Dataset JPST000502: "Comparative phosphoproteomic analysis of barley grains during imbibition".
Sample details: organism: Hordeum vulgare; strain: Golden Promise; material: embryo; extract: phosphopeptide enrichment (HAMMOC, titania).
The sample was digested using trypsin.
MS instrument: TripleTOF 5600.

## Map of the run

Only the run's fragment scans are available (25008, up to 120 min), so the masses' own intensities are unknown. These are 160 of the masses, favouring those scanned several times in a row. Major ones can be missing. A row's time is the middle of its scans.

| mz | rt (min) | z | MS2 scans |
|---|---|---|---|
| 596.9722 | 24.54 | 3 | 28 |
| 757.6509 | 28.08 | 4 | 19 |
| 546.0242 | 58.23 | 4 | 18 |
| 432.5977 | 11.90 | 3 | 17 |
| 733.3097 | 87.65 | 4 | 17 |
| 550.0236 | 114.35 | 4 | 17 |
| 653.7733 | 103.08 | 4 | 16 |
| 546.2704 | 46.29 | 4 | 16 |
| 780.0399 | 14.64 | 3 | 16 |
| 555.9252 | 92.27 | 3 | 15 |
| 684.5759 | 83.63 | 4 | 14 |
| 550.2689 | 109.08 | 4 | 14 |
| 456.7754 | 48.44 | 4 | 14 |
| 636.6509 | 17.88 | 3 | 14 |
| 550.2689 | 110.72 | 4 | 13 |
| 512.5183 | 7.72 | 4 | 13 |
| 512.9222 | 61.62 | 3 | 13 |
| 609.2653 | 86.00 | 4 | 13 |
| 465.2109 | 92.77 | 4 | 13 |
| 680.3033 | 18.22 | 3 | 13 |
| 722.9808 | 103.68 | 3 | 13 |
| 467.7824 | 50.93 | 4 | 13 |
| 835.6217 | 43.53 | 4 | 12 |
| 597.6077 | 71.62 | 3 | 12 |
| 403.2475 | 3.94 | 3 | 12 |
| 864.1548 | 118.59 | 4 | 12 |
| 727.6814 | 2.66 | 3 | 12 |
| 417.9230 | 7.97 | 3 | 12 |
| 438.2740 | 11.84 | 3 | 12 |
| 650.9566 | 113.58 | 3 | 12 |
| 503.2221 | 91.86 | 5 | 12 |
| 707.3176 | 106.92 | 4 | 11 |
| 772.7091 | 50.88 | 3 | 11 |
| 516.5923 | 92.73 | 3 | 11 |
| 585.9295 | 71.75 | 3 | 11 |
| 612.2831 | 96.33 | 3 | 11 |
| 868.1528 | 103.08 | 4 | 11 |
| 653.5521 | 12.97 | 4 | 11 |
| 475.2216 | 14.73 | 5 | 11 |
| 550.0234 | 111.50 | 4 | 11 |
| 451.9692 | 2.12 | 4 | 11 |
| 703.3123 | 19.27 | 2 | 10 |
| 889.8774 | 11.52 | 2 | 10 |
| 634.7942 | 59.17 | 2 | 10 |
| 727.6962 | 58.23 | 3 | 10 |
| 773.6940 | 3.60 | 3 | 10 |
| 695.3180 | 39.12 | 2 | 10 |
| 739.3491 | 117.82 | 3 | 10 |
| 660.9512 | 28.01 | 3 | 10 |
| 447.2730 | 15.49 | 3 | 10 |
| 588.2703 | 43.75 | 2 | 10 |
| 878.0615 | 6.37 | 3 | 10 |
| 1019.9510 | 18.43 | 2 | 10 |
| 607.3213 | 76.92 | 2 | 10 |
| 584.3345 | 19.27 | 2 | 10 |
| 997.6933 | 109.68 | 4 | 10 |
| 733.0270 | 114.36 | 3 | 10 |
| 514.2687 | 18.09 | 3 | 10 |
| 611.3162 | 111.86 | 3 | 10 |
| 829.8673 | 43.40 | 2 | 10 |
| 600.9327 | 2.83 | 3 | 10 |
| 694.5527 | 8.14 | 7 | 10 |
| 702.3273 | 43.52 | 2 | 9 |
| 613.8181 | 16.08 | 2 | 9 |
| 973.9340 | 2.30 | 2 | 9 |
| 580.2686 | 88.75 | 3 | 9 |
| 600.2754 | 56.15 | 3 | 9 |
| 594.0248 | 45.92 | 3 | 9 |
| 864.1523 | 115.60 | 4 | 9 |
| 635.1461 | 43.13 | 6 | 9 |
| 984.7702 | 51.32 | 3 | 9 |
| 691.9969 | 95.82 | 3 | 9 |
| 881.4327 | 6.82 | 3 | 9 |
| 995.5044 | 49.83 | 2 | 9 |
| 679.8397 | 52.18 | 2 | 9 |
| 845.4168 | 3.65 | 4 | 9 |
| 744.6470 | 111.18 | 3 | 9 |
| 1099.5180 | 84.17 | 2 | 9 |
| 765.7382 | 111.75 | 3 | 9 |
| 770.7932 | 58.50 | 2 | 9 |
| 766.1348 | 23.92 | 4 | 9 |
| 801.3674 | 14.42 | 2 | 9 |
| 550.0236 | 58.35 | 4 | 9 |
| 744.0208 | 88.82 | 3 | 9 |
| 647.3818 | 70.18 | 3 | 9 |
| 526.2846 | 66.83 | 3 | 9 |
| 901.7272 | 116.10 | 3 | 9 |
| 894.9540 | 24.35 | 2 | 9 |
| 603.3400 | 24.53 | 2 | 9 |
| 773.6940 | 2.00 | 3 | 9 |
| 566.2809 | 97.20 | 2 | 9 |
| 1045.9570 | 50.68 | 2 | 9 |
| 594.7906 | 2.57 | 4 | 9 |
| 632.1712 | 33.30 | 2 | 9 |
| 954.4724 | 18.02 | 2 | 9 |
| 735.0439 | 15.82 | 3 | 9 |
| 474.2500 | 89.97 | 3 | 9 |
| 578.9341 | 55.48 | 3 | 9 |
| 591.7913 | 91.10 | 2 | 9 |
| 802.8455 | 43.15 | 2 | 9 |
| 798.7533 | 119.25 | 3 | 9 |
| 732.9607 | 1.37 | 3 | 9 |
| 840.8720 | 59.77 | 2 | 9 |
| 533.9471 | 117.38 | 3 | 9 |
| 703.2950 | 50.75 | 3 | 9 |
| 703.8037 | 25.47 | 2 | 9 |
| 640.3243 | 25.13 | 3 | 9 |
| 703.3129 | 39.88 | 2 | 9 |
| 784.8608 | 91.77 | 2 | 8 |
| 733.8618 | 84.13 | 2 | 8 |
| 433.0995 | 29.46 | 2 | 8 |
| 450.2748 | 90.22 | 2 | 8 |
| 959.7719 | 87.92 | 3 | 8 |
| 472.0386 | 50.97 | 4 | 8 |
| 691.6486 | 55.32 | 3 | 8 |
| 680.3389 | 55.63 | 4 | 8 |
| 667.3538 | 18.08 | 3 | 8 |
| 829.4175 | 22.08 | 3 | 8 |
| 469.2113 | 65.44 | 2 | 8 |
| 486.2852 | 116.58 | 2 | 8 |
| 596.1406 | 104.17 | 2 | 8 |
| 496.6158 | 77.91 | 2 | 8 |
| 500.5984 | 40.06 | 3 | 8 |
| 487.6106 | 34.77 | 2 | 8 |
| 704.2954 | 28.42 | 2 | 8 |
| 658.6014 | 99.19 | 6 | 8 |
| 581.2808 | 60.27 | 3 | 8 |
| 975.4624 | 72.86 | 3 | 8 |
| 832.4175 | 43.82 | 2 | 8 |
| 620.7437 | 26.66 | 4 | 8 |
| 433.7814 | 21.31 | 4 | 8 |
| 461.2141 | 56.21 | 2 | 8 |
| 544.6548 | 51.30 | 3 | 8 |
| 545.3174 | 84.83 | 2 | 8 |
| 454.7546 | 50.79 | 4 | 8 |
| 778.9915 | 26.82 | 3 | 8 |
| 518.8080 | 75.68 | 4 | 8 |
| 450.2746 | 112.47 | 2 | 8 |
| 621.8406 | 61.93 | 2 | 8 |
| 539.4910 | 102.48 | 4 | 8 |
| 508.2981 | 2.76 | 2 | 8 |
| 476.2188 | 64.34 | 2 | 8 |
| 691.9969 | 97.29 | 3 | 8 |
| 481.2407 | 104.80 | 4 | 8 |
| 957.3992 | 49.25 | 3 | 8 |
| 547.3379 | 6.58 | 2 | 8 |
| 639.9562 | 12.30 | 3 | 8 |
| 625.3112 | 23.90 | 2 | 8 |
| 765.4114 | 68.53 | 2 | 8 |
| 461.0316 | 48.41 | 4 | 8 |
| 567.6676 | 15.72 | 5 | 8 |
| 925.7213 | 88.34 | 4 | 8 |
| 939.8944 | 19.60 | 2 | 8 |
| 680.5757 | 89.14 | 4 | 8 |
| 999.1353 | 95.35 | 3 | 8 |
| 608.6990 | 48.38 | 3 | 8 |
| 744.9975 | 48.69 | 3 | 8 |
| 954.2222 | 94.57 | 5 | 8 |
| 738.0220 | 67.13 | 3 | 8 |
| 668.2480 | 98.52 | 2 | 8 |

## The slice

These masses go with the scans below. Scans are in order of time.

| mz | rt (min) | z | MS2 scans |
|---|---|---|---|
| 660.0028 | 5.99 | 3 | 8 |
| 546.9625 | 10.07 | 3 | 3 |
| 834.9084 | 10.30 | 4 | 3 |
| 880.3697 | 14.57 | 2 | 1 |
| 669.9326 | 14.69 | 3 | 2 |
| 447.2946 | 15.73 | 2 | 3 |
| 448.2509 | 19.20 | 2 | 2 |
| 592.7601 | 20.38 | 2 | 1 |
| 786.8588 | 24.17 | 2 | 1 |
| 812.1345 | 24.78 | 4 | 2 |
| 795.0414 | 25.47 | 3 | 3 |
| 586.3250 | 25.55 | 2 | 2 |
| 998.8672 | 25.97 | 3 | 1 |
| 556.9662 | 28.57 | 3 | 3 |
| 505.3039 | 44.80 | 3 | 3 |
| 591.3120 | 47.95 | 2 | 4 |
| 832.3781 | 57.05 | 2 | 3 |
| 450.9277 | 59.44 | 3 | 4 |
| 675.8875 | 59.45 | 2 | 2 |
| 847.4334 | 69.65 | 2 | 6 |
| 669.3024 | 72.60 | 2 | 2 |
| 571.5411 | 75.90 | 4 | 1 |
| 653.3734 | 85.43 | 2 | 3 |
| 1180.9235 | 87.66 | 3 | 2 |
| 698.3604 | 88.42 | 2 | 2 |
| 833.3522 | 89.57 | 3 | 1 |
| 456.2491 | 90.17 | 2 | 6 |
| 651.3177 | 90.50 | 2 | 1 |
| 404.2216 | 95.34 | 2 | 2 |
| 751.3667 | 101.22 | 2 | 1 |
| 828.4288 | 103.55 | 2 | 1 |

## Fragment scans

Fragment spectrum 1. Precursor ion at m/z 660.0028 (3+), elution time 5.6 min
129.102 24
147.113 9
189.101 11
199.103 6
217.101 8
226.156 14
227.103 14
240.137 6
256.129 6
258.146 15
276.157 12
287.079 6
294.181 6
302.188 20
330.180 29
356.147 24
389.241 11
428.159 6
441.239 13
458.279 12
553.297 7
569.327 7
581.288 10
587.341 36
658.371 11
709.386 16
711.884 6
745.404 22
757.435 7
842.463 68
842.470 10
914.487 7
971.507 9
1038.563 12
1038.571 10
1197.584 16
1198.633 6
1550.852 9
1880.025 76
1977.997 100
Interpreted peaks:
ion	m/z
y1 +K	147.113
y2 +E	276.157
y3 +L	389.241
y5 +PT	587.341
y6 +A	658.371
y7 +S	745.404
y8 +P	842.463
y9 +E	971.507
y11 +PE	1197.584
y13++ +PK	711.884
y14 +K	1550.852
b3 +S(ph)FI	428.159
y1-H2O	129.102
y2-H2O	258.146
y5-H2O	569.327
b2-H3PO4	217.101
b3-H3PO4	330.180
b4-H3PO4	458.279
b9-H3PO4	1038.563
a2	287.079
p	1977.997
internal KP	226.156
internal PE	227.103
internal PSA	256.129
internal PEE	356.147
Top hit: S(ph)FIKPKPEEPSAPTLEK, probability 99%

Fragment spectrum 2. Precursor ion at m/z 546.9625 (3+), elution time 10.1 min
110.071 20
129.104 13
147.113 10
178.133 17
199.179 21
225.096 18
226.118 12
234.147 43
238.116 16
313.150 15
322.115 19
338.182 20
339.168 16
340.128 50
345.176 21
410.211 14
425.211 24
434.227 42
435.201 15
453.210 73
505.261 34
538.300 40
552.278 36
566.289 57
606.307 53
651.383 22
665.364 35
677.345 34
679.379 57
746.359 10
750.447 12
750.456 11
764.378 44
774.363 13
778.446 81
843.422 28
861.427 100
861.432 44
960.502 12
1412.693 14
Interpreted peaks:
ion	m/z
y1 +K	147.113
y2 +S	234.147
y4 +AE	434.227
y5 +A	505.261
y6 +T	606.307
y7 +A	677.345
y8 +S	764.378
y9 +P	861.432
y10 +V	960.502
y14	1412.693
b5	566.289
b6 +L	679.379
b7 +V	778.446
y1-H2O	129.104
y3-H2O	345.176
y8-H2O	746.359
y9-H2O	843.422
a2	199.179
a5	538.300
a6	651.383
a7	750.447
internal SH	225.096
internal SHL	338.182
internal LDSH	453.210
H immonium	110.071
Top hit: LLDSHLVPSATAAESK, probability 99%

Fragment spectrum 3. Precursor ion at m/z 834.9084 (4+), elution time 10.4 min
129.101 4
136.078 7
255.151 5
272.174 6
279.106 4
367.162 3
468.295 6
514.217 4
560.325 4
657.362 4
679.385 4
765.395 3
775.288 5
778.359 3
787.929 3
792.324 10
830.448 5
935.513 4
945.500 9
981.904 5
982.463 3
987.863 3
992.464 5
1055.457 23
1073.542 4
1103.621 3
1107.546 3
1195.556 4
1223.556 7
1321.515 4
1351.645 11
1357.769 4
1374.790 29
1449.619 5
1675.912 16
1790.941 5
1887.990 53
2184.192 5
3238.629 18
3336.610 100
Interpreted peaks:
ion	m/z
y2 +PR	272.174
y4 +PV	468.295
y12	1374.790
y14++ +AE	787.929
y15 +T	1675.912
y16 +D	1790.941
y17 +P	1887.990
y20 +PAK	2184.192
b6	792.324
b11	1321.515
b12 +K	1449.619
b17++	981.904
y12-NH3	1357.769
y12-NH3++	679.385
y17-H2O++	935.513
b6-NH3	775.288
b9-H3PO4	1055.457
b11-H3PO4	1223.556
b12-H3PO4	1351.645
p	3336.610
internal PDTAE	514.217
Y immonium	136.078
Top hit: YDNENRPPS(ph)PAKPDTAEPPSRQEVLPVPR, probability 90%

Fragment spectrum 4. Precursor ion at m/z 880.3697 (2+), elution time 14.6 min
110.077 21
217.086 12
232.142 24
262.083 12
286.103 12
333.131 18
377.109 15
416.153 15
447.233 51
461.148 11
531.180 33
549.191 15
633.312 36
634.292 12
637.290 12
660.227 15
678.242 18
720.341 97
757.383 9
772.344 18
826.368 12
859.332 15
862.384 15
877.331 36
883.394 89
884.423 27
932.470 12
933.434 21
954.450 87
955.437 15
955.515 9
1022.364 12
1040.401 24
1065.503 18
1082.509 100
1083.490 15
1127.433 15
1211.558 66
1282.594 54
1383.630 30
Interpreted peaks:
ion	m/z
y2 +GR	232.142
y4 +SQ	447.233
y5 +W	633.312
y6 +S	720.341
y7 +Y	883.394
y8 +A	954.450
y9 +Q	1082.509
y10 +E	1211.558
y11 +A	1282.594
y12 +T	1383.630
y13++ +C(cam)	772.344
b3 +SEC(cam)	377.109
b5 +TA	549.191
b6 +E	678.242
b8 +QA	877.331
b9 +Y	1040.401
b10 +S	1127.433
b5-H2O	531.180
b6-H2O	660.227
b8-H2O	859.332
Top hit: SEC(cam)TAEQAYSWSQGR, probability 99%

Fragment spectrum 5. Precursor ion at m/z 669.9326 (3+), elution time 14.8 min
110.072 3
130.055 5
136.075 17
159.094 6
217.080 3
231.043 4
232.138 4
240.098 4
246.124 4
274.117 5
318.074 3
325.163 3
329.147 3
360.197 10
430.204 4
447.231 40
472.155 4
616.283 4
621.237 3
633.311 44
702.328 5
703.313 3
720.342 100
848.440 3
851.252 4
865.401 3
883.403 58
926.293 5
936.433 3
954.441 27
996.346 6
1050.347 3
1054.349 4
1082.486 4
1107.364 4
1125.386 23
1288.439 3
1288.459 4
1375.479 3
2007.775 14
Compared with scan 4, the neutral mass is about 248.05 Da heavier. The peaks in common include that scan's y2, y4, y5, y6, y7, y8 and y9. Shifted by that mass: scan 4's b6 to 926.293, b8 to 1125.386, b9 to 1288.439, b10 to 1375.479.
Interpreted peaks:
ion	m/z
y2 +GR	232.138
y3 +Q	360.197
y4 +S	447.231
y5 +W	633.311
y6 +S	720.342
y7 +Y	883.403
y8 +A	954.441
y9 +Q	1082.486
b2 +SE	217.080
b6	926.293
b7 +Q	1054.349
b8 +A	1125.386
b9 +Y	1288.439
b10 +S	1375.479
y4-NH3	430.204
y5-NH3	616.283
y6-H2O	702.328
y6-NH3	703.313
y7-H2O	865.401
y8-H2O	936.433
b8-H2O	1107.364
p	2007.775
internal SW-CO	246.124
internal SW	274.117
internal AEQ	329.147
Y immonium	136.075
W immonium	159.094
Top hit: SEC(gsh)TAEQAYSWSQGR, probability 85%

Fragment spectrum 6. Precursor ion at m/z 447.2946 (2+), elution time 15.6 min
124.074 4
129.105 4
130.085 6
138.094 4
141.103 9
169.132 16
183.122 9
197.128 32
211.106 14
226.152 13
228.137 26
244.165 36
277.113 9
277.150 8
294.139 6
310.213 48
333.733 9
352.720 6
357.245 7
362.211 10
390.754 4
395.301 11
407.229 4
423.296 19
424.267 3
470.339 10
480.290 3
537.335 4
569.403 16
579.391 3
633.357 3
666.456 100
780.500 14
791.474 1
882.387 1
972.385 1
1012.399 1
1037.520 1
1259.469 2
Interpreted peaks:
ion	m/z
y2 +PK	244.165
y3 +L	357.245
y4 +L	470.339
y5 +V	569.403
y6 +P	666.456
y6++	333.733
y7 +N	780.500
y7++	390.754
b2 +IN	228.137
b5 +PVL	537.335
y1-NH3	130.085
b2-NH3	211.106
b4-NH3	407.229
internal PV-CO	169.132
internal PV	197.128
internal PVL	310.213
internal PVLL	423.296
Top hit: INPVLLPK, probability 99%

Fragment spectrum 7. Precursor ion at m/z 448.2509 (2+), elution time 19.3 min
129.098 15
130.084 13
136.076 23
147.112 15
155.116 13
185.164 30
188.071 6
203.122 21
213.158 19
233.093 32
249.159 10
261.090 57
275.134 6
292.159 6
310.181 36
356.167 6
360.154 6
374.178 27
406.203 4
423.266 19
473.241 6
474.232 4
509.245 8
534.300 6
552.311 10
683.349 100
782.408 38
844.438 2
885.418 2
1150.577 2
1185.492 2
Interpreted peaks:
ion	m/z
y1 +K	147.112
y2 +Y	310.181
y3 +L	423.266
y4 +E	552.311
y5 +M	683.349
y6 +V	782.408
b2 +IV	213.158
b4 +ME	473.241
y1-NH3	130.084
y4-H2O	534.300
a2	185.164
internal ME	261.090
internal MEL-H2O	356.167
internal MEL	374.178
Y immonium	136.076
Top hit: IVMELYK, probability 99%

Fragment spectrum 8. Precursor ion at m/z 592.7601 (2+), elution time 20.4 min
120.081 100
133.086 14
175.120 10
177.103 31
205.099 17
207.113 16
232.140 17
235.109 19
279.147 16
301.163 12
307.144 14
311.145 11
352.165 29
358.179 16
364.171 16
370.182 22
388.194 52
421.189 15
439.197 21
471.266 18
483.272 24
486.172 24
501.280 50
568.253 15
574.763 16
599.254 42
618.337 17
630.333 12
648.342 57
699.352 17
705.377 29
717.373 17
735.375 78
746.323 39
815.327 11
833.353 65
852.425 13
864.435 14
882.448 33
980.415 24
Interpreted peaks:
ion	m/z
y1 +R	175.120
y2 +G	232.140
y4 +SS(ph)	486.172
y5 +L	599.254
y6 +F	746.323
y7 +S	833.353
y8 +F	980.415
b2 +GF	205.099
b3 +F	352.165
b4 +S	439.197
b6 +FL	699.352
y3-H3PO4	301.163
y4-H3PO4	388.194
y5-H3PO4	501.280
y6-H3PO4	648.342
y7-H3PO4	735.375
y8-H3PO4	882.448
b4-H2O	421.189
b5-H2O	568.253
a2	177.103
internal FS-CO	207.113
internal FS	235.109
F immonium	120.081
Top hit: GFFSFLSS(ph)GR, probability 95%

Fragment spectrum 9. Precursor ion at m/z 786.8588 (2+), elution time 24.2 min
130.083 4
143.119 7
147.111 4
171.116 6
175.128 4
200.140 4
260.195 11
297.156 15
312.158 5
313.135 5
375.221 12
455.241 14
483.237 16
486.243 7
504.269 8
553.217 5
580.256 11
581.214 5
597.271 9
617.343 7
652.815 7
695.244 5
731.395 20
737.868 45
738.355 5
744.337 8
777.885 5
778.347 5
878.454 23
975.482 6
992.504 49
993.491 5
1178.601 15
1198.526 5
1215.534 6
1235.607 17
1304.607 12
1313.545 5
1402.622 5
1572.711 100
Interpreted peaks:
ion	m/z
y1 +K	147.111
y2 +L	260.195
y3 +D	375.221
y4 +E	504.269
y5 +L	617.343
y6 +N	731.395
y7 +F	878.454
y8 +N	992.504
y9 +W	1178.601
y10 +G	1235.607
y11 +S(ph)	1402.622
b2 +GI	171.116
b5 +S(ph)GW	581.214
b6 +N	695.244
b11	1313.545
y8-NH3	975.482
y11-H3PO4	1304.607
y11-H3PO4++	652.815
b4-H3PO4	297.156
b5-H3PO4	483.237
b6-H3PO4	597.271
b7-H3PO4	744.337
b11-H3PO4	1215.534
a2	143.119
a5	553.217
p-H3PO4++	737.868
p-NH3++	778.347
p	1572.711
Top hit: GIS(ph)GWNFNLEDLK, probability 99%

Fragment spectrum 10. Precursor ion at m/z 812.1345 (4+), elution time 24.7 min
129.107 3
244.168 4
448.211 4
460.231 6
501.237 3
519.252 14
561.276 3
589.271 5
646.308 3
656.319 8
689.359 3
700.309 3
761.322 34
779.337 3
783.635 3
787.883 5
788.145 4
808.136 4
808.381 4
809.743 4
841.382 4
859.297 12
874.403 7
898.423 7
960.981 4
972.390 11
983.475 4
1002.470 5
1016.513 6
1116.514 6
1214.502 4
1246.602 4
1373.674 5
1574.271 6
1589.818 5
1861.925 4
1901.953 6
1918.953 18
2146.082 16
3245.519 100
Interpreted peaks:
ion	m/z
y4	448.211
y5 +A	519.252
y6 +H	656.319
y8 +NA	841.382
y9 +G	898.423
y15	1589.818
y18 +GNT	1861.925
y19 +G	1918.953
y20++ +L	1016.513
y21 +N	2146.082
b7	859.297
b8 +I	972.390
b10 +QN	1214.502
y5-H2O	501.237
y19-NH3	1901.953
b4-H3PO4	460.231
b5-H3PO4	589.271
b7-H3PO4	761.322
b8-H3PO4	874.403
b9-H3PO4	1002.470
b10-H3PO4	1116.514
b24-H3PO4++	1246.602
p	3245.519
Top hit: RAYS(ph)EGDIQNLGGNTPRPEIVGNAHASGER, probability 90%

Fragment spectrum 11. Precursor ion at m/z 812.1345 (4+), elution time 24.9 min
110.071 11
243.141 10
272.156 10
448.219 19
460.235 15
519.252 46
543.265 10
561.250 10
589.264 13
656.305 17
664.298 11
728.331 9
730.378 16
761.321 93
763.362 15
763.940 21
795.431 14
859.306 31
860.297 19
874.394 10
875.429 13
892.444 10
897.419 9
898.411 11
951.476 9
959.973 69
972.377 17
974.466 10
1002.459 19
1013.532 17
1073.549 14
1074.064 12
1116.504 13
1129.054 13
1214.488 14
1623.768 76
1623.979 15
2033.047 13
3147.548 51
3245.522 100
Same precursor as scan 10 and at about the same time. Shared peaks include scan 10's b7, b8, b10, y4, y5, y6 and y9.
Interpreted peaks:
ion	m/z
y4	448.219
y5 +A	519.252
y6 +H	656.305
y9 +GNA	898.411
y19++	959.973
y21++ +NL	1073.549
b7	859.306
b8 +I	972.377
b10 +QN	1214.488
b11++ +L	664.298
y19-NH3++	951.476
y22-NH3++	1129.054
b4-H3PO4	460.235
b5-H3PO4	589.264
b7-H3PO4	761.321
b8-H3PO4	874.394
b9-H3PO4	1002.459
b10-H3PO4	1116.504
p	3245.522
H immonium	110.071
Top hit: RAYS(ph)EGDIQNLGGNTPRPEIVGNAHASGER, probability 90%

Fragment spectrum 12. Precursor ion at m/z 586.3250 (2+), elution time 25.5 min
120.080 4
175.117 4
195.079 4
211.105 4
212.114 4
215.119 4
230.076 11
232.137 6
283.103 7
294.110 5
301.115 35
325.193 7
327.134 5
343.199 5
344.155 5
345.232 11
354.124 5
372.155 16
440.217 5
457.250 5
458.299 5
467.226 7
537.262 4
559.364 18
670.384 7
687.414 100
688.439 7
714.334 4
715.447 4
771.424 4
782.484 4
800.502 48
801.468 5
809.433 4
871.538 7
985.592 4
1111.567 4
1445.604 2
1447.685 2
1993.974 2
Interpreted peaks:
ion	m/z
y1 +R	175.117
y2 +G	232.137
y5 +TLI	559.364
y7 +GA	687.414
y8 +I	800.502
y9 +A	871.538
y10 +N	985.592
b3 +ADN	301.115
b4 +A	372.155
b8	714.334
y7-NH3	670.384
y8-H2O	782.484
b3-H2O	283.103
b5-H2O	467.226
a4	344.155
internal DN	230.076
internal IGAT	343.199
Top hit: ADNAIGATLIGR, probability 99%

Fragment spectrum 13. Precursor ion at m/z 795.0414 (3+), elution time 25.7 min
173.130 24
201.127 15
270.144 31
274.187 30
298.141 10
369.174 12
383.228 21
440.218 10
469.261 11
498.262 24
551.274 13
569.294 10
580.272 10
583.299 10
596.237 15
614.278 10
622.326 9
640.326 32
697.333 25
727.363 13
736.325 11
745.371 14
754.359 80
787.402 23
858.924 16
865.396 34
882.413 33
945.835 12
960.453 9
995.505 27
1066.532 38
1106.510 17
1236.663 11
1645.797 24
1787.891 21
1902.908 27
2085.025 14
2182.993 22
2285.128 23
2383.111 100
Interpreted peaks:
ion	m/z
y7	583.299
y8 +G	640.326
y9 +G	697.333
y10 +G	754.359
y11 +Q	882.413
y12 +L	995.505
y12++	498.262
y13 +A	1066.532
y15 +GL	1236.663
y18 +FFD	1645.797
y19++ +A	858.924
y20 +A	1787.891
y21 +D	1902.908
y23 +S(ph)L	2182.993
b2 +SL	201.127
b5 +S(ph)LD	596.237
y10-NH3++	369.174
y11-NH3	865.396
y23-H3PO4	2085.025
b3-H3PO4	270.144
b4-H3PO4	383.228
b6-H3PO4	569.294
b8-H3PO4	787.402
b11-H3PO4	1106.510
a2	173.130
p	2383.111
Top hit: SLS(ph)LDAAFFDGLALQGGGGGGAGHK, probability 95%; else S(ph)LSLDAAFFDGLALQGGGGGGAGHK, probability 5%
Same sequence; the site is what is uncertain.

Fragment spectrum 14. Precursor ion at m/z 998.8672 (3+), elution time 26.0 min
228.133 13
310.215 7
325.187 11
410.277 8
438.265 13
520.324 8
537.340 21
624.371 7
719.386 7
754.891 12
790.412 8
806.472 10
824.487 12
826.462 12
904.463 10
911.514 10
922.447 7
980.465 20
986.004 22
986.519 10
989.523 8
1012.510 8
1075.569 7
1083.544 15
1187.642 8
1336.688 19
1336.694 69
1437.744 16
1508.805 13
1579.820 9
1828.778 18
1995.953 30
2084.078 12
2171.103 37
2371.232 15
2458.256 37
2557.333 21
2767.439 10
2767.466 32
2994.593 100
Interpreted peaks:
ion	m/z
y7	826.462
y9 +AD	1012.510
y10 +A	1083.544
y13 +PGV	1336.694
y14 +T	1437.744
y14++	719.386
y15 +A	1508.805
y15++	754.891
y16 +A	1579.820
y16++	790.412
y18++ +DI	904.463
y19++ +Y	986.004
y20 +L	2084.078
y21 +S	2171.103
y23 +SL	2371.232
y24 +S	2458.256
y25 +V	2557.333
y27 +PL	2767.466
b2 +LN	228.133
b3 +P	325.187
b4 +L	438.265
b5 +V	537.340
b6 +S	624.371
b8 +SL	824.487
b9 +S	911.514
b8-H2O	806.472
a4	410.277
p	2994.593
Top hit: LNPLVSSLSLYDIAATPGVAADVSHINTR, probability 99%

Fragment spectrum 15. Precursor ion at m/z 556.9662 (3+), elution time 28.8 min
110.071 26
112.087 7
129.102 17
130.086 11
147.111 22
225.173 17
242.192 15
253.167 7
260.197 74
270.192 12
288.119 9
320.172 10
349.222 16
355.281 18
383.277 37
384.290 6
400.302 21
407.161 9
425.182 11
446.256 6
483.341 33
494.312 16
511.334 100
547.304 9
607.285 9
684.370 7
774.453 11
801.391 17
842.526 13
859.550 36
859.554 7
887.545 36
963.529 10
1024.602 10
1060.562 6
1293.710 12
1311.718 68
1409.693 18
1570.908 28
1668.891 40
Interpreted peaks:
ion	m/z
y1 +K	147.111
y2 +I	260.197
y4 +AD	446.256
y5 +T	547.304
y6 +H	684.370
b2 +RL	270.192
b3 +L	383.277
b4 +Q	511.334
b12	1409.693
y1-H2O	129.102
y1-NH3	130.086
y9-H3PO4	963.529
b2-NH3	253.167
b4-NH3	494.312
b7-H3PO4	774.453
b8-H3PO4	887.545
b9-H3PO4	1024.602
b12-H3PO4	1311.718
a3	355.281
a4	483.341
internal TAD	288.119
H immonium	110.071
R-NH3 immonium	112.087
Top hit: RLLQPPS(ph)LHTADIK, probability 99%

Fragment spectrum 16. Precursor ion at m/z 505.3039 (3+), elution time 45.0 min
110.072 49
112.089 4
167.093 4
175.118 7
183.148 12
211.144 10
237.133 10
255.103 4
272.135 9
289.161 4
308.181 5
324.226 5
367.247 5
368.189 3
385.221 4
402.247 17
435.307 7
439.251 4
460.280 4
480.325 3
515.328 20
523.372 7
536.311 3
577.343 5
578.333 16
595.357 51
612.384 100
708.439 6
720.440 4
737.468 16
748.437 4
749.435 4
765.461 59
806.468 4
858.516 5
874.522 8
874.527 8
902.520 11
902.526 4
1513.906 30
Interpreted peaks:
ion	m/z
y1 +R	175.118
y2 +N	289.161
y3 +L	402.247
y4 +L	515.328
y5 +P	612.384
y6 +H	749.435
y7 +G	806.468
y8++ +L	460.280
b3 +RPL	367.247
b4 +L	480.325
b5 +D	595.357
b6 +L	708.439
b7 +G	765.461
b8 +H	902.520
y2-NH3	272.135
y3-NH3	385.221
b2-NH3	237.133
b5-H2O	577.343
b5-NH3	578.333
b7-NH3	748.437
a7	737.468
a8	874.527
internal PL-CO	183.148
internal PL	211.144
internal PLL	324.226
internal PLLD	439.251
H immonium	110.072
Top hit: RPLLDLGHPLLNR, probability 99%

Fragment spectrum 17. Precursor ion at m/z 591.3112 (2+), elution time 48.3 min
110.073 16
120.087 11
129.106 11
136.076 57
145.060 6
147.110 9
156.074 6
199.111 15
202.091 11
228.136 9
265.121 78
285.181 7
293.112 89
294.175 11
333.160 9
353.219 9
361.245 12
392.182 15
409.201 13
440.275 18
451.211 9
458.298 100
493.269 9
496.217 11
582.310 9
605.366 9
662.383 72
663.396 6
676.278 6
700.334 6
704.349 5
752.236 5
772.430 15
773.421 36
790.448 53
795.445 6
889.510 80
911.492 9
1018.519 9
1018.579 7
Interpreted peaks:
ion	m/z
y1 +K	147.110
y3 +TL	361.245
y4 +P	458.298
y5 +F	605.366
y6 +G	662.383
y7 +Q	790.448
y8 +V	889.510
b2 +YE	293.112
b3 +V	392.182
y7-H2O	772.430
y7-NH3	773.421
a2	265.121
p-H2O++	582.310
internal VQ	228.136
Y immonium	136.076
Top hit: YEVQGFPTLK, probability 99%

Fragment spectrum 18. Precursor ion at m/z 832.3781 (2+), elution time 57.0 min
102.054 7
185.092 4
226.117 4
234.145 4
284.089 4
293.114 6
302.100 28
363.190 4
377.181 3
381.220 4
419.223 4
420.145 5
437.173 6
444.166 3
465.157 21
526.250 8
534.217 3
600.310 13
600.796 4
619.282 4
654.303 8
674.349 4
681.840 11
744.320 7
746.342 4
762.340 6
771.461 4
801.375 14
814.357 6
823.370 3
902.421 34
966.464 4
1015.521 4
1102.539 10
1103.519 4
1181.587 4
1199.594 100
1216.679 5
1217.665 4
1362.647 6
Interpreted peaks:
ion	m/z
y2 +SK	234.145
y3 +E	363.190
y4 +Y	526.250
y5 +Q	654.303
y6 +F	801.375
y7 +T	902.421
y8 +I	1015.521
y9 +S	1102.539
y10 +P	1199.594
y10++	600.310
y11 +Y	1362.647
y11++	681.840
y12++ +E	746.342
b3 +DGE	302.100
b4 +Y	465.157
b7 +PSI	762.340
y10-H2O	1181.587
b3-H2O	284.089
b7-H2O	744.320
p-H2O++	823.370
internal PS	185.092
internal EY	293.114
internal TFQ	377.181
internal PSITFQ	674.349
E immonium	102.054
Top hit: DGEYPSITFQYESK, probability 99%

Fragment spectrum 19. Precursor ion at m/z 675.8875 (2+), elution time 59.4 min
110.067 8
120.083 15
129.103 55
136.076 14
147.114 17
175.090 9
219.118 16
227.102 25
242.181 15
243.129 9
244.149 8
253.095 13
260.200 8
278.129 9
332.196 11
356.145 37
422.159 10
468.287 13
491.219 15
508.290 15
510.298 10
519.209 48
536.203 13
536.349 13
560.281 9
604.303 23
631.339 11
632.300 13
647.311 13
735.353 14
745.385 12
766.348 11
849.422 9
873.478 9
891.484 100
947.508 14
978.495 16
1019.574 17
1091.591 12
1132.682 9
Interpreted peaks:
ion	m/z
y1 +K	147.114
y2 +L	260.200
y4 +YI	536.349
y7 +PEE	891.484
y8 +K	1019.574
y8++	510.298
y9 +L	1132.682
b2 +FA	219.118
b3 +L	332.196
b8	978.495
b9 +I	1091.591
y1-H2O	129.103
y7-H2O	873.478
internal PEE	356.145
internal EEY	422.159
internal LKPE	468.287
internal PEEY	519.209
internal PEEYI	632.300
internal PEEYIL	745.385
F immonium	120.083
Y immonium	136.076
Top hit: FALKPEEYILK, probability 99%

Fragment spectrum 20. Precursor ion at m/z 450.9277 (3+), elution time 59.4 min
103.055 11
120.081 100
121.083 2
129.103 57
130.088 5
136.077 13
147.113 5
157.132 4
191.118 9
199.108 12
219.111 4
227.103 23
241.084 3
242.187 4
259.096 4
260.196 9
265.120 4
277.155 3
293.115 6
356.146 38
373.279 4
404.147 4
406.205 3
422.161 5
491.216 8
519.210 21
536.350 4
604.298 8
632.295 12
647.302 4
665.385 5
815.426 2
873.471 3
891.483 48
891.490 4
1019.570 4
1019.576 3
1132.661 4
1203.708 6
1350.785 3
Same neutral mass as scan 19, at another charge and at about the same time. The peaks in common include scan 19's y1, y2, y4, y7, y8 and y9.
Interpreted peaks:
ion	m/z
y1 +K	147.113
y2 +L	260.196
y3 +I	373.279
y4 +Y	536.350
y5 +E	665.385
y7 +PE	891.483
y8 +K	1019.576
y9 +L	1132.661
y10 +A	1203.708
b2 +FA	219.111
b7	815.426
y1-H2O	129.103
y1-NH3	130.088
y2-H2O	242.187
y7-H2O	873.471
a2	191.118
internal PE-CO	199.108
internal PE	227.103
internal EY-CO	265.120
internal YI	277.155
internal EY	293.115
internal PEE	356.146
internal PEEY	519.210
internal PEEYI	632.295
F immonium	120.081
Y immonium	136.077
F immonium M+1	121.083
Top hit: FALKPEEYILK, probability 99%

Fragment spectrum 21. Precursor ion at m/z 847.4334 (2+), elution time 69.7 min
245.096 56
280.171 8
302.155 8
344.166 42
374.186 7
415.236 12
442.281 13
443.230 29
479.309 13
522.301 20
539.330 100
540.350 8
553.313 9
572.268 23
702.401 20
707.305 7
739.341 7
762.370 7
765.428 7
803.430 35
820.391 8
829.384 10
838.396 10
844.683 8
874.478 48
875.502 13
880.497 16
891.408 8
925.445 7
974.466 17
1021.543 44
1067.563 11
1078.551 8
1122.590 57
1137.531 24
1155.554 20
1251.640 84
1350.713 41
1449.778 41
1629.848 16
Interpreted peaks:
ion	m/z
y4	442.281
y5 +P	539.330
y6 +Y	702.401
y7 +T	803.430
y8 +A	874.478
y9 +F	1021.543
y10 +T	1122.590
y11 +E	1251.640
y12 +V	1350.713
y13 +V	1449.778
b2 +PM(ox)	245.096
b3 +V	344.166
b4 +V	443.230
b5 +E	572.268
b7 +TF	820.391
b10 +ATY	1155.554
y5-NH3	522.301
b9-H2O	974.466
b10-H2O	1137.531
a4	415.236
Top hit: PM(ox)VVETFATYPPLGR, probability 95%

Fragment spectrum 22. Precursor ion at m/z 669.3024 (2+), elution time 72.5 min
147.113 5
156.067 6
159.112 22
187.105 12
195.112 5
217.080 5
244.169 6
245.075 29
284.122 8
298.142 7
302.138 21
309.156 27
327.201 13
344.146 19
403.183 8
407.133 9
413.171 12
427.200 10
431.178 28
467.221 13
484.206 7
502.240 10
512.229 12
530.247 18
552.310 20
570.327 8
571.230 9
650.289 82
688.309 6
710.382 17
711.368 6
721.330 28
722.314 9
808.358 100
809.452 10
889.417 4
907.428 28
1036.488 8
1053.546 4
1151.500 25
Interpreted peaks:
ion	m/z
y1 +K	147.113
y2 +P	244.169
y5 +PQT(ph)	650.289
y6 +A	721.330
y7 +S	808.358
y8 +V	907.428
y9 +E	1036.488
y10 +D	1151.500
b2 +SV	187.105
b3 +D	302.138
b4 +E	431.178
b5 +V	530.247
b7 +SA	688.309
y3-H3PO4	327.201
y5-H3PO4	552.310
y7-H3PO4	710.382
y8-H3PO4	809.452
y8-H2O	889.417
b3-H2O	284.122
b4-H2O	413.171
b5-H2O	512.229
a2	159.112
a4	403.183
internal VDE	344.146
internal PQT(ph)	407.133
Top hit: SVDEVSAPQT(ph)PK, probability 99%

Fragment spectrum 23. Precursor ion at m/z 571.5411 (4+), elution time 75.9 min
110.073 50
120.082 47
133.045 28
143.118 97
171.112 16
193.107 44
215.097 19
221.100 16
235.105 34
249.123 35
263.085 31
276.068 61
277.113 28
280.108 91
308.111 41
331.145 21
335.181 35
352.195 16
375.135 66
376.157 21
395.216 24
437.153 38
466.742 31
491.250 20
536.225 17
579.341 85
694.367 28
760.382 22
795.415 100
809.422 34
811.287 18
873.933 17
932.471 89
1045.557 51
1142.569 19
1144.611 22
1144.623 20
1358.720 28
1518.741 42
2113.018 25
Interpreted peaks: nothing assigned
Top hit: not identified

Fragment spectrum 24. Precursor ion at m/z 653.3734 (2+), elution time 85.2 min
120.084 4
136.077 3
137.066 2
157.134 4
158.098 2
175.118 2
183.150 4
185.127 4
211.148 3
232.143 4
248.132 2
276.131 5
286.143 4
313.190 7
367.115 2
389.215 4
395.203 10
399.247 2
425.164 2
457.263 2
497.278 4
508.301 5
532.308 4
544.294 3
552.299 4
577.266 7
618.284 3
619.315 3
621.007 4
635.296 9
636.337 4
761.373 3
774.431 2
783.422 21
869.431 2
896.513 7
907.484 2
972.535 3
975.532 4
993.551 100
Interpreted peaks:
ion	m/z
y1 +R	175.118
y2 +G	232.143
y3 +Y	395.203
y5 +QI	636.337
y6 +F	783.422
y7 +I	896.513
y8 +P	993.551
y8++	497.278
b2 +AL	185.127
b3 +Q	313.190
y5-NH3	619.315
a2	157.134
internal IFQ	389.215
F immonium	120.084
Y immonium	136.077
Top hit: ALQPIFQIYGR, probability 90%

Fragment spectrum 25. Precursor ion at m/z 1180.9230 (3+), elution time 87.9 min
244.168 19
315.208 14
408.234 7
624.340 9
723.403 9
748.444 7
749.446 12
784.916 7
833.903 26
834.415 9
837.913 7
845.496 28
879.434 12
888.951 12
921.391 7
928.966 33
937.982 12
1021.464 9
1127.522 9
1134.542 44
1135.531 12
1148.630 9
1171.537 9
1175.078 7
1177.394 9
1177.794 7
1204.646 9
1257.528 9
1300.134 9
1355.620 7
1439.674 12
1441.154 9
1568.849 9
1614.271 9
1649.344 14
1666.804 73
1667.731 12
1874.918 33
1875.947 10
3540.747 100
Interpreted peaks:
ion	m/z
y2 +PK	244.168
y3 +A	315.208
y8	748.444
y9 +P	845.496
y11 +DS(ph)	1127.522
y13 +VE	1355.620
y16 +PIT	1666.804
y16++	833.903
b9	1021.464
b10 +I	1134.542
b16++	837.913
b18 +TV	1874.918
b18++	937.982
y14-NH3	1439.674
y16-H3PO4	1568.849
y16-H3PO4++	784.916
b17-H2O++	879.434
b18-H2O++	928.966
p	3540.747
Top hit: IHVSENPEDIPISTAATVPITVEDS(ph)PPPPAAAPK, probability 90%

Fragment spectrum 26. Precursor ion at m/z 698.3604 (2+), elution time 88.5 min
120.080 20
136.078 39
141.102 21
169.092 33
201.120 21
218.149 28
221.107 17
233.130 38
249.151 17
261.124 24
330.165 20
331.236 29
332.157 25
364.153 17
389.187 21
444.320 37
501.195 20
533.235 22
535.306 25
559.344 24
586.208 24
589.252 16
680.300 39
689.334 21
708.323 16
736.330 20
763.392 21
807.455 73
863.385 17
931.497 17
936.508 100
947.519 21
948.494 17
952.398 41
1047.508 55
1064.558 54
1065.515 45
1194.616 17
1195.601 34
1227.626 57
Interpreted peaks:
ion	m/z
y2 +AK	218.149
y3 +L	331.236
y4 +I	444.320
y5 +D	559.344
y7 +FT	807.455
y8 +E	936.508
y9 +Q	1064.558
y10 +Y	1227.626
b3 +APY	332.157
b5 +QE	589.252
b6 +F	736.330
b8 +TD	952.398
y2-NH3	201.120
a2	141.102
internal PY-CO	233.130
internal PY	261.124
internal TDI	330.165
F immonium	120.080
Y immonium	136.078
Top hit: APYQEFTDILAK, probability 99%

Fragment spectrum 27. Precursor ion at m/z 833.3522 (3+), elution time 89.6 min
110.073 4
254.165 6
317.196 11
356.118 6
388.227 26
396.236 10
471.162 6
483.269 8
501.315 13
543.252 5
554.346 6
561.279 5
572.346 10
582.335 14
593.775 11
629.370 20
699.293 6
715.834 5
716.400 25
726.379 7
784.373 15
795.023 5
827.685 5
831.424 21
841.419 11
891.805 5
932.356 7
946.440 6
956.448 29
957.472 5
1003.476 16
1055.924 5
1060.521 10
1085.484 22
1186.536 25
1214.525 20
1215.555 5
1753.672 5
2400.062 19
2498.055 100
Interpreted peaks:
ion	m/z
y3 +AAR	317.196
y4 +A	388.227
y5 +I	501.315
y6 +A	572.346
y7 +G	629.370
y8 +S	716.400
y9 +D	831.424
y10 +D	946.440
y11 +G	1003.476
y12 +G	1060.521
b2 +RP	254.165
b4 +AA	396.236
b5 +S	483.269
b6 +V	582.335
b8 +GS	726.379
b9 +D	841.419
b10 +D	956.448
b11 +E	1085.484
b11++	543.252
b12 +E	1214.525
b22++	1055.924
y14-H3PO4	1186.536
y14-H3PO4++	593.775
b15-H3PO4++	699.293
p-NH3+++	827.685
p	2498.055
Top hit: RPAASVGSDDEEGS(ph)GGDDSGAIAAAR, probability 99%

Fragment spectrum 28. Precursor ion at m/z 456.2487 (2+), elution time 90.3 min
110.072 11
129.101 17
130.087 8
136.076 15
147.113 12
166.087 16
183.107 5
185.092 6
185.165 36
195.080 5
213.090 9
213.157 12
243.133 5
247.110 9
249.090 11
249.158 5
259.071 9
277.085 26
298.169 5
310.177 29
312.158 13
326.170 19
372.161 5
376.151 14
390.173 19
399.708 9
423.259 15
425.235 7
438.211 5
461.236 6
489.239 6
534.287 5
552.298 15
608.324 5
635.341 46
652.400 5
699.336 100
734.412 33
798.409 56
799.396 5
Against scan 7, the neutral mass is about 16.00 Da heavier. Recurring here: that scan's b2, y1, y2, y3 and y4. Shifted by that mass: that scan's b4 to 489.239, y5 to 699.336, y6 to 798.409.
Interpreted peaks:
ion	m/z
y1 +K	147.113
y2 +Y	310.177
y3 +L	423.259
y4 +E	552.298
y5 +M(ox)	699.336
y6 +V	798.409
y6++	399.708
b2 +IV	213.157
b4 +M(ox)E	489.239
y1-H2O	129.101
y1-NH3	130.087
y5-CH4SO	635.341
y6-CH4SO	734.412
a2	185.165
internal EL	243.133
internal VM(ox)	247.110
internal M(ox)E-CO	249.090
internal M(ox)E	277.085
internal M(ox)EL-H2O	372.161
internal M(ox)EL	390.173
Y immonium	136.076
Top hit: IVM(ox)ELYK, probability 99%

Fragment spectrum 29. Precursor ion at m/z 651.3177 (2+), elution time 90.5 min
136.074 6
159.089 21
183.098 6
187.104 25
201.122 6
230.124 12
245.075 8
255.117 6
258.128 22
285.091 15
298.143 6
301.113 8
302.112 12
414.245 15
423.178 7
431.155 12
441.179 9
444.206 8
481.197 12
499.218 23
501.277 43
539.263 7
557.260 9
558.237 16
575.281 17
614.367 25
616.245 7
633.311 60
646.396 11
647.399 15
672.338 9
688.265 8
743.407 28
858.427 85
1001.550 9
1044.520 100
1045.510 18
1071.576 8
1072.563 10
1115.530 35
Interpreted peaks:
ion	m/z
y4	414.245
y5 +S	501.277
y6 +I	614.367
y7 +E	743.407
y8 +D	858.427
y9 +W	1044.520
b2 +AW	258.128
b3 +W	444.206
b5 +DE	688.265
b9	1115.530
a2	230.124
internal IS	201.122
internal WD	302.112
internal WDE	431.155
W immonium	159.089
Top hit: AWWDEISARPA, probability 99%

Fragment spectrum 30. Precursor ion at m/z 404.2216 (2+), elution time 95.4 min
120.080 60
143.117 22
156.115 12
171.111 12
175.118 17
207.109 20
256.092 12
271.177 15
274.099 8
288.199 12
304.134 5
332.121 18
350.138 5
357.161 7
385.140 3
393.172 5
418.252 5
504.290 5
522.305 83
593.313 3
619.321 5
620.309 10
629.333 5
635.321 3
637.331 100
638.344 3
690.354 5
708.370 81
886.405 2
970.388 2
Interpreted peaks:
ion	m/z
y1 +R	175.118
y2 +I	288.199
y4 +SF	522.305
y5 +D	637.331
y6 +A	708.370
b2 +VA	171.111
y2-NH3	271.177
y3-NH3	418.252
y4-H2O	504.290
y5-H2O	619.321
y5-NH3	620.309
y6-H2O	690.354
a2	143.117
F immonium	120.080
Top hit: VADSFIR, probability 99%

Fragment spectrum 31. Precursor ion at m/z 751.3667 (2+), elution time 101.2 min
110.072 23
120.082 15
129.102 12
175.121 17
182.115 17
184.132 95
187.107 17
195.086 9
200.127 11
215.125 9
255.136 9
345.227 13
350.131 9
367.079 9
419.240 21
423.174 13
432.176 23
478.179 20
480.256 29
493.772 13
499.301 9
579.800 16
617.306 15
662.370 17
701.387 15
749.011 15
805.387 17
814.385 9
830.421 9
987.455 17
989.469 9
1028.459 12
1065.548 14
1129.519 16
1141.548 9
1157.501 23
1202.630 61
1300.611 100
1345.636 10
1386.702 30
Interpreted peaks:
ion	m/z
y1 +R	175.121
y3 +LG	345.227
y6 +VQE	701.387
y7 +E	830.421
y8++ +R	493.772
y10++ +GD	579.800
y12 +VE	1386.702
b9	1028.459
b10 +E	1157.501
y10-NH3	1141.548
a2	187.107
a10	1129.519
Top hit: DVEGDREVQELGR, probability 95%

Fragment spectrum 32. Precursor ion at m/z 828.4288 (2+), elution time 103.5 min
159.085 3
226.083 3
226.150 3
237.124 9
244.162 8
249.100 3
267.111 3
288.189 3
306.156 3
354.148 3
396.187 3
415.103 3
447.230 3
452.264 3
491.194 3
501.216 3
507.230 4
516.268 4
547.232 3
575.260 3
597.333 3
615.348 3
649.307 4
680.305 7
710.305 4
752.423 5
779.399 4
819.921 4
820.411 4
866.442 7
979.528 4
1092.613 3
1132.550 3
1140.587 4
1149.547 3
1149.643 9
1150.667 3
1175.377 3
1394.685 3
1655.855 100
Interpreted peaks:
ion	m/z
y2 +PK	244.162
y6	516.268
y7 +V	615.348
y9 +NH	866.442
y10 +I	979.528
y11 +L	1092.613
y12 +G	1149.643
b10	1140.587
y7-H2O	597.333
b14-H2O	1394.685
a2	237.124
p-NH3++	819.921
Top hit: TYNQGLINHVGGGTPK, probability 90%

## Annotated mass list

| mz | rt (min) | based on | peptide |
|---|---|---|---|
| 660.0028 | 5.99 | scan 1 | S(ph)FIKPKPEEPSAPTLEK |
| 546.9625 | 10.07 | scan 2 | LLDSHLVPSATAAESK |
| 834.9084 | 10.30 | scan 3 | YDNENRPPS(ph)PAKPDTAEPPSRQEVLPVPR |
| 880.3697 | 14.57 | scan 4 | SEC(cam)TAEQAYSWSQGR |
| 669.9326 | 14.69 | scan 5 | SEC(gsh)TAEQAYSWSQGR |
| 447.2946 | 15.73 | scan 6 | INPVLLPK |
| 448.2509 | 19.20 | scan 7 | IVMELYK |
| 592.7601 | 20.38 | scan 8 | GFFSFLSS(ph)GR |
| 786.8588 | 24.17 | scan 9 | GIS(ph)GWNFNLEDLK |
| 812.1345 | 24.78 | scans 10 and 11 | RAYS(ph)EGDIQNLGGNTPRPEIVGNAHASGER |
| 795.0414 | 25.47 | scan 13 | SLS(ph)LDAAFFDGLALQGGGGGGAGHK (site uncertain) |
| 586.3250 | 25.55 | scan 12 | ADNAIGATLIGR |
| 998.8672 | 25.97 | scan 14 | LNPLVSSLSLYDIAATPGVAADVSHINTR |
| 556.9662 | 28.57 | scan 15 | RLLQPPS(ph)LHTADIK |
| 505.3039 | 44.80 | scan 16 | RPLLDLGHPLLNR |
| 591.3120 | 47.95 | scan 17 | YEVQGFPTLK |
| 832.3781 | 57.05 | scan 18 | DGEYPSITFQYESK |
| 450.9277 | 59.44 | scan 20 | FALKPEEYILK |
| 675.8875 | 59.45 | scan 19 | FALKPEEYILK |
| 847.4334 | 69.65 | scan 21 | PM(ox)VVETFATYPPLGR |
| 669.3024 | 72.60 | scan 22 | SVDEVSAPQT(ph)PK |
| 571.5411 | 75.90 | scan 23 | unknown |
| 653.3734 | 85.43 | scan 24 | ALQPIFQIYGR |
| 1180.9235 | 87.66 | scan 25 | IHVSENPEDIPISTAATVPITVEDS(ph)PPPPAAAPK |
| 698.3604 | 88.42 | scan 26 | APYQEFTDILAK |
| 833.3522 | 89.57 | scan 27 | RPAASVGSDDEEGS(ph)GGDDSGAIAAAR |
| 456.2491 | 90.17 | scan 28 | IVM(ox)ELYK |
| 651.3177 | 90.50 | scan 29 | AWWDEISARPA |
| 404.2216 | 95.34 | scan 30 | VADSFIR |
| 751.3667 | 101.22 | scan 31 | DVEGDREVQELGR |
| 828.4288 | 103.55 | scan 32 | TYNQGLINHVGGGTPK |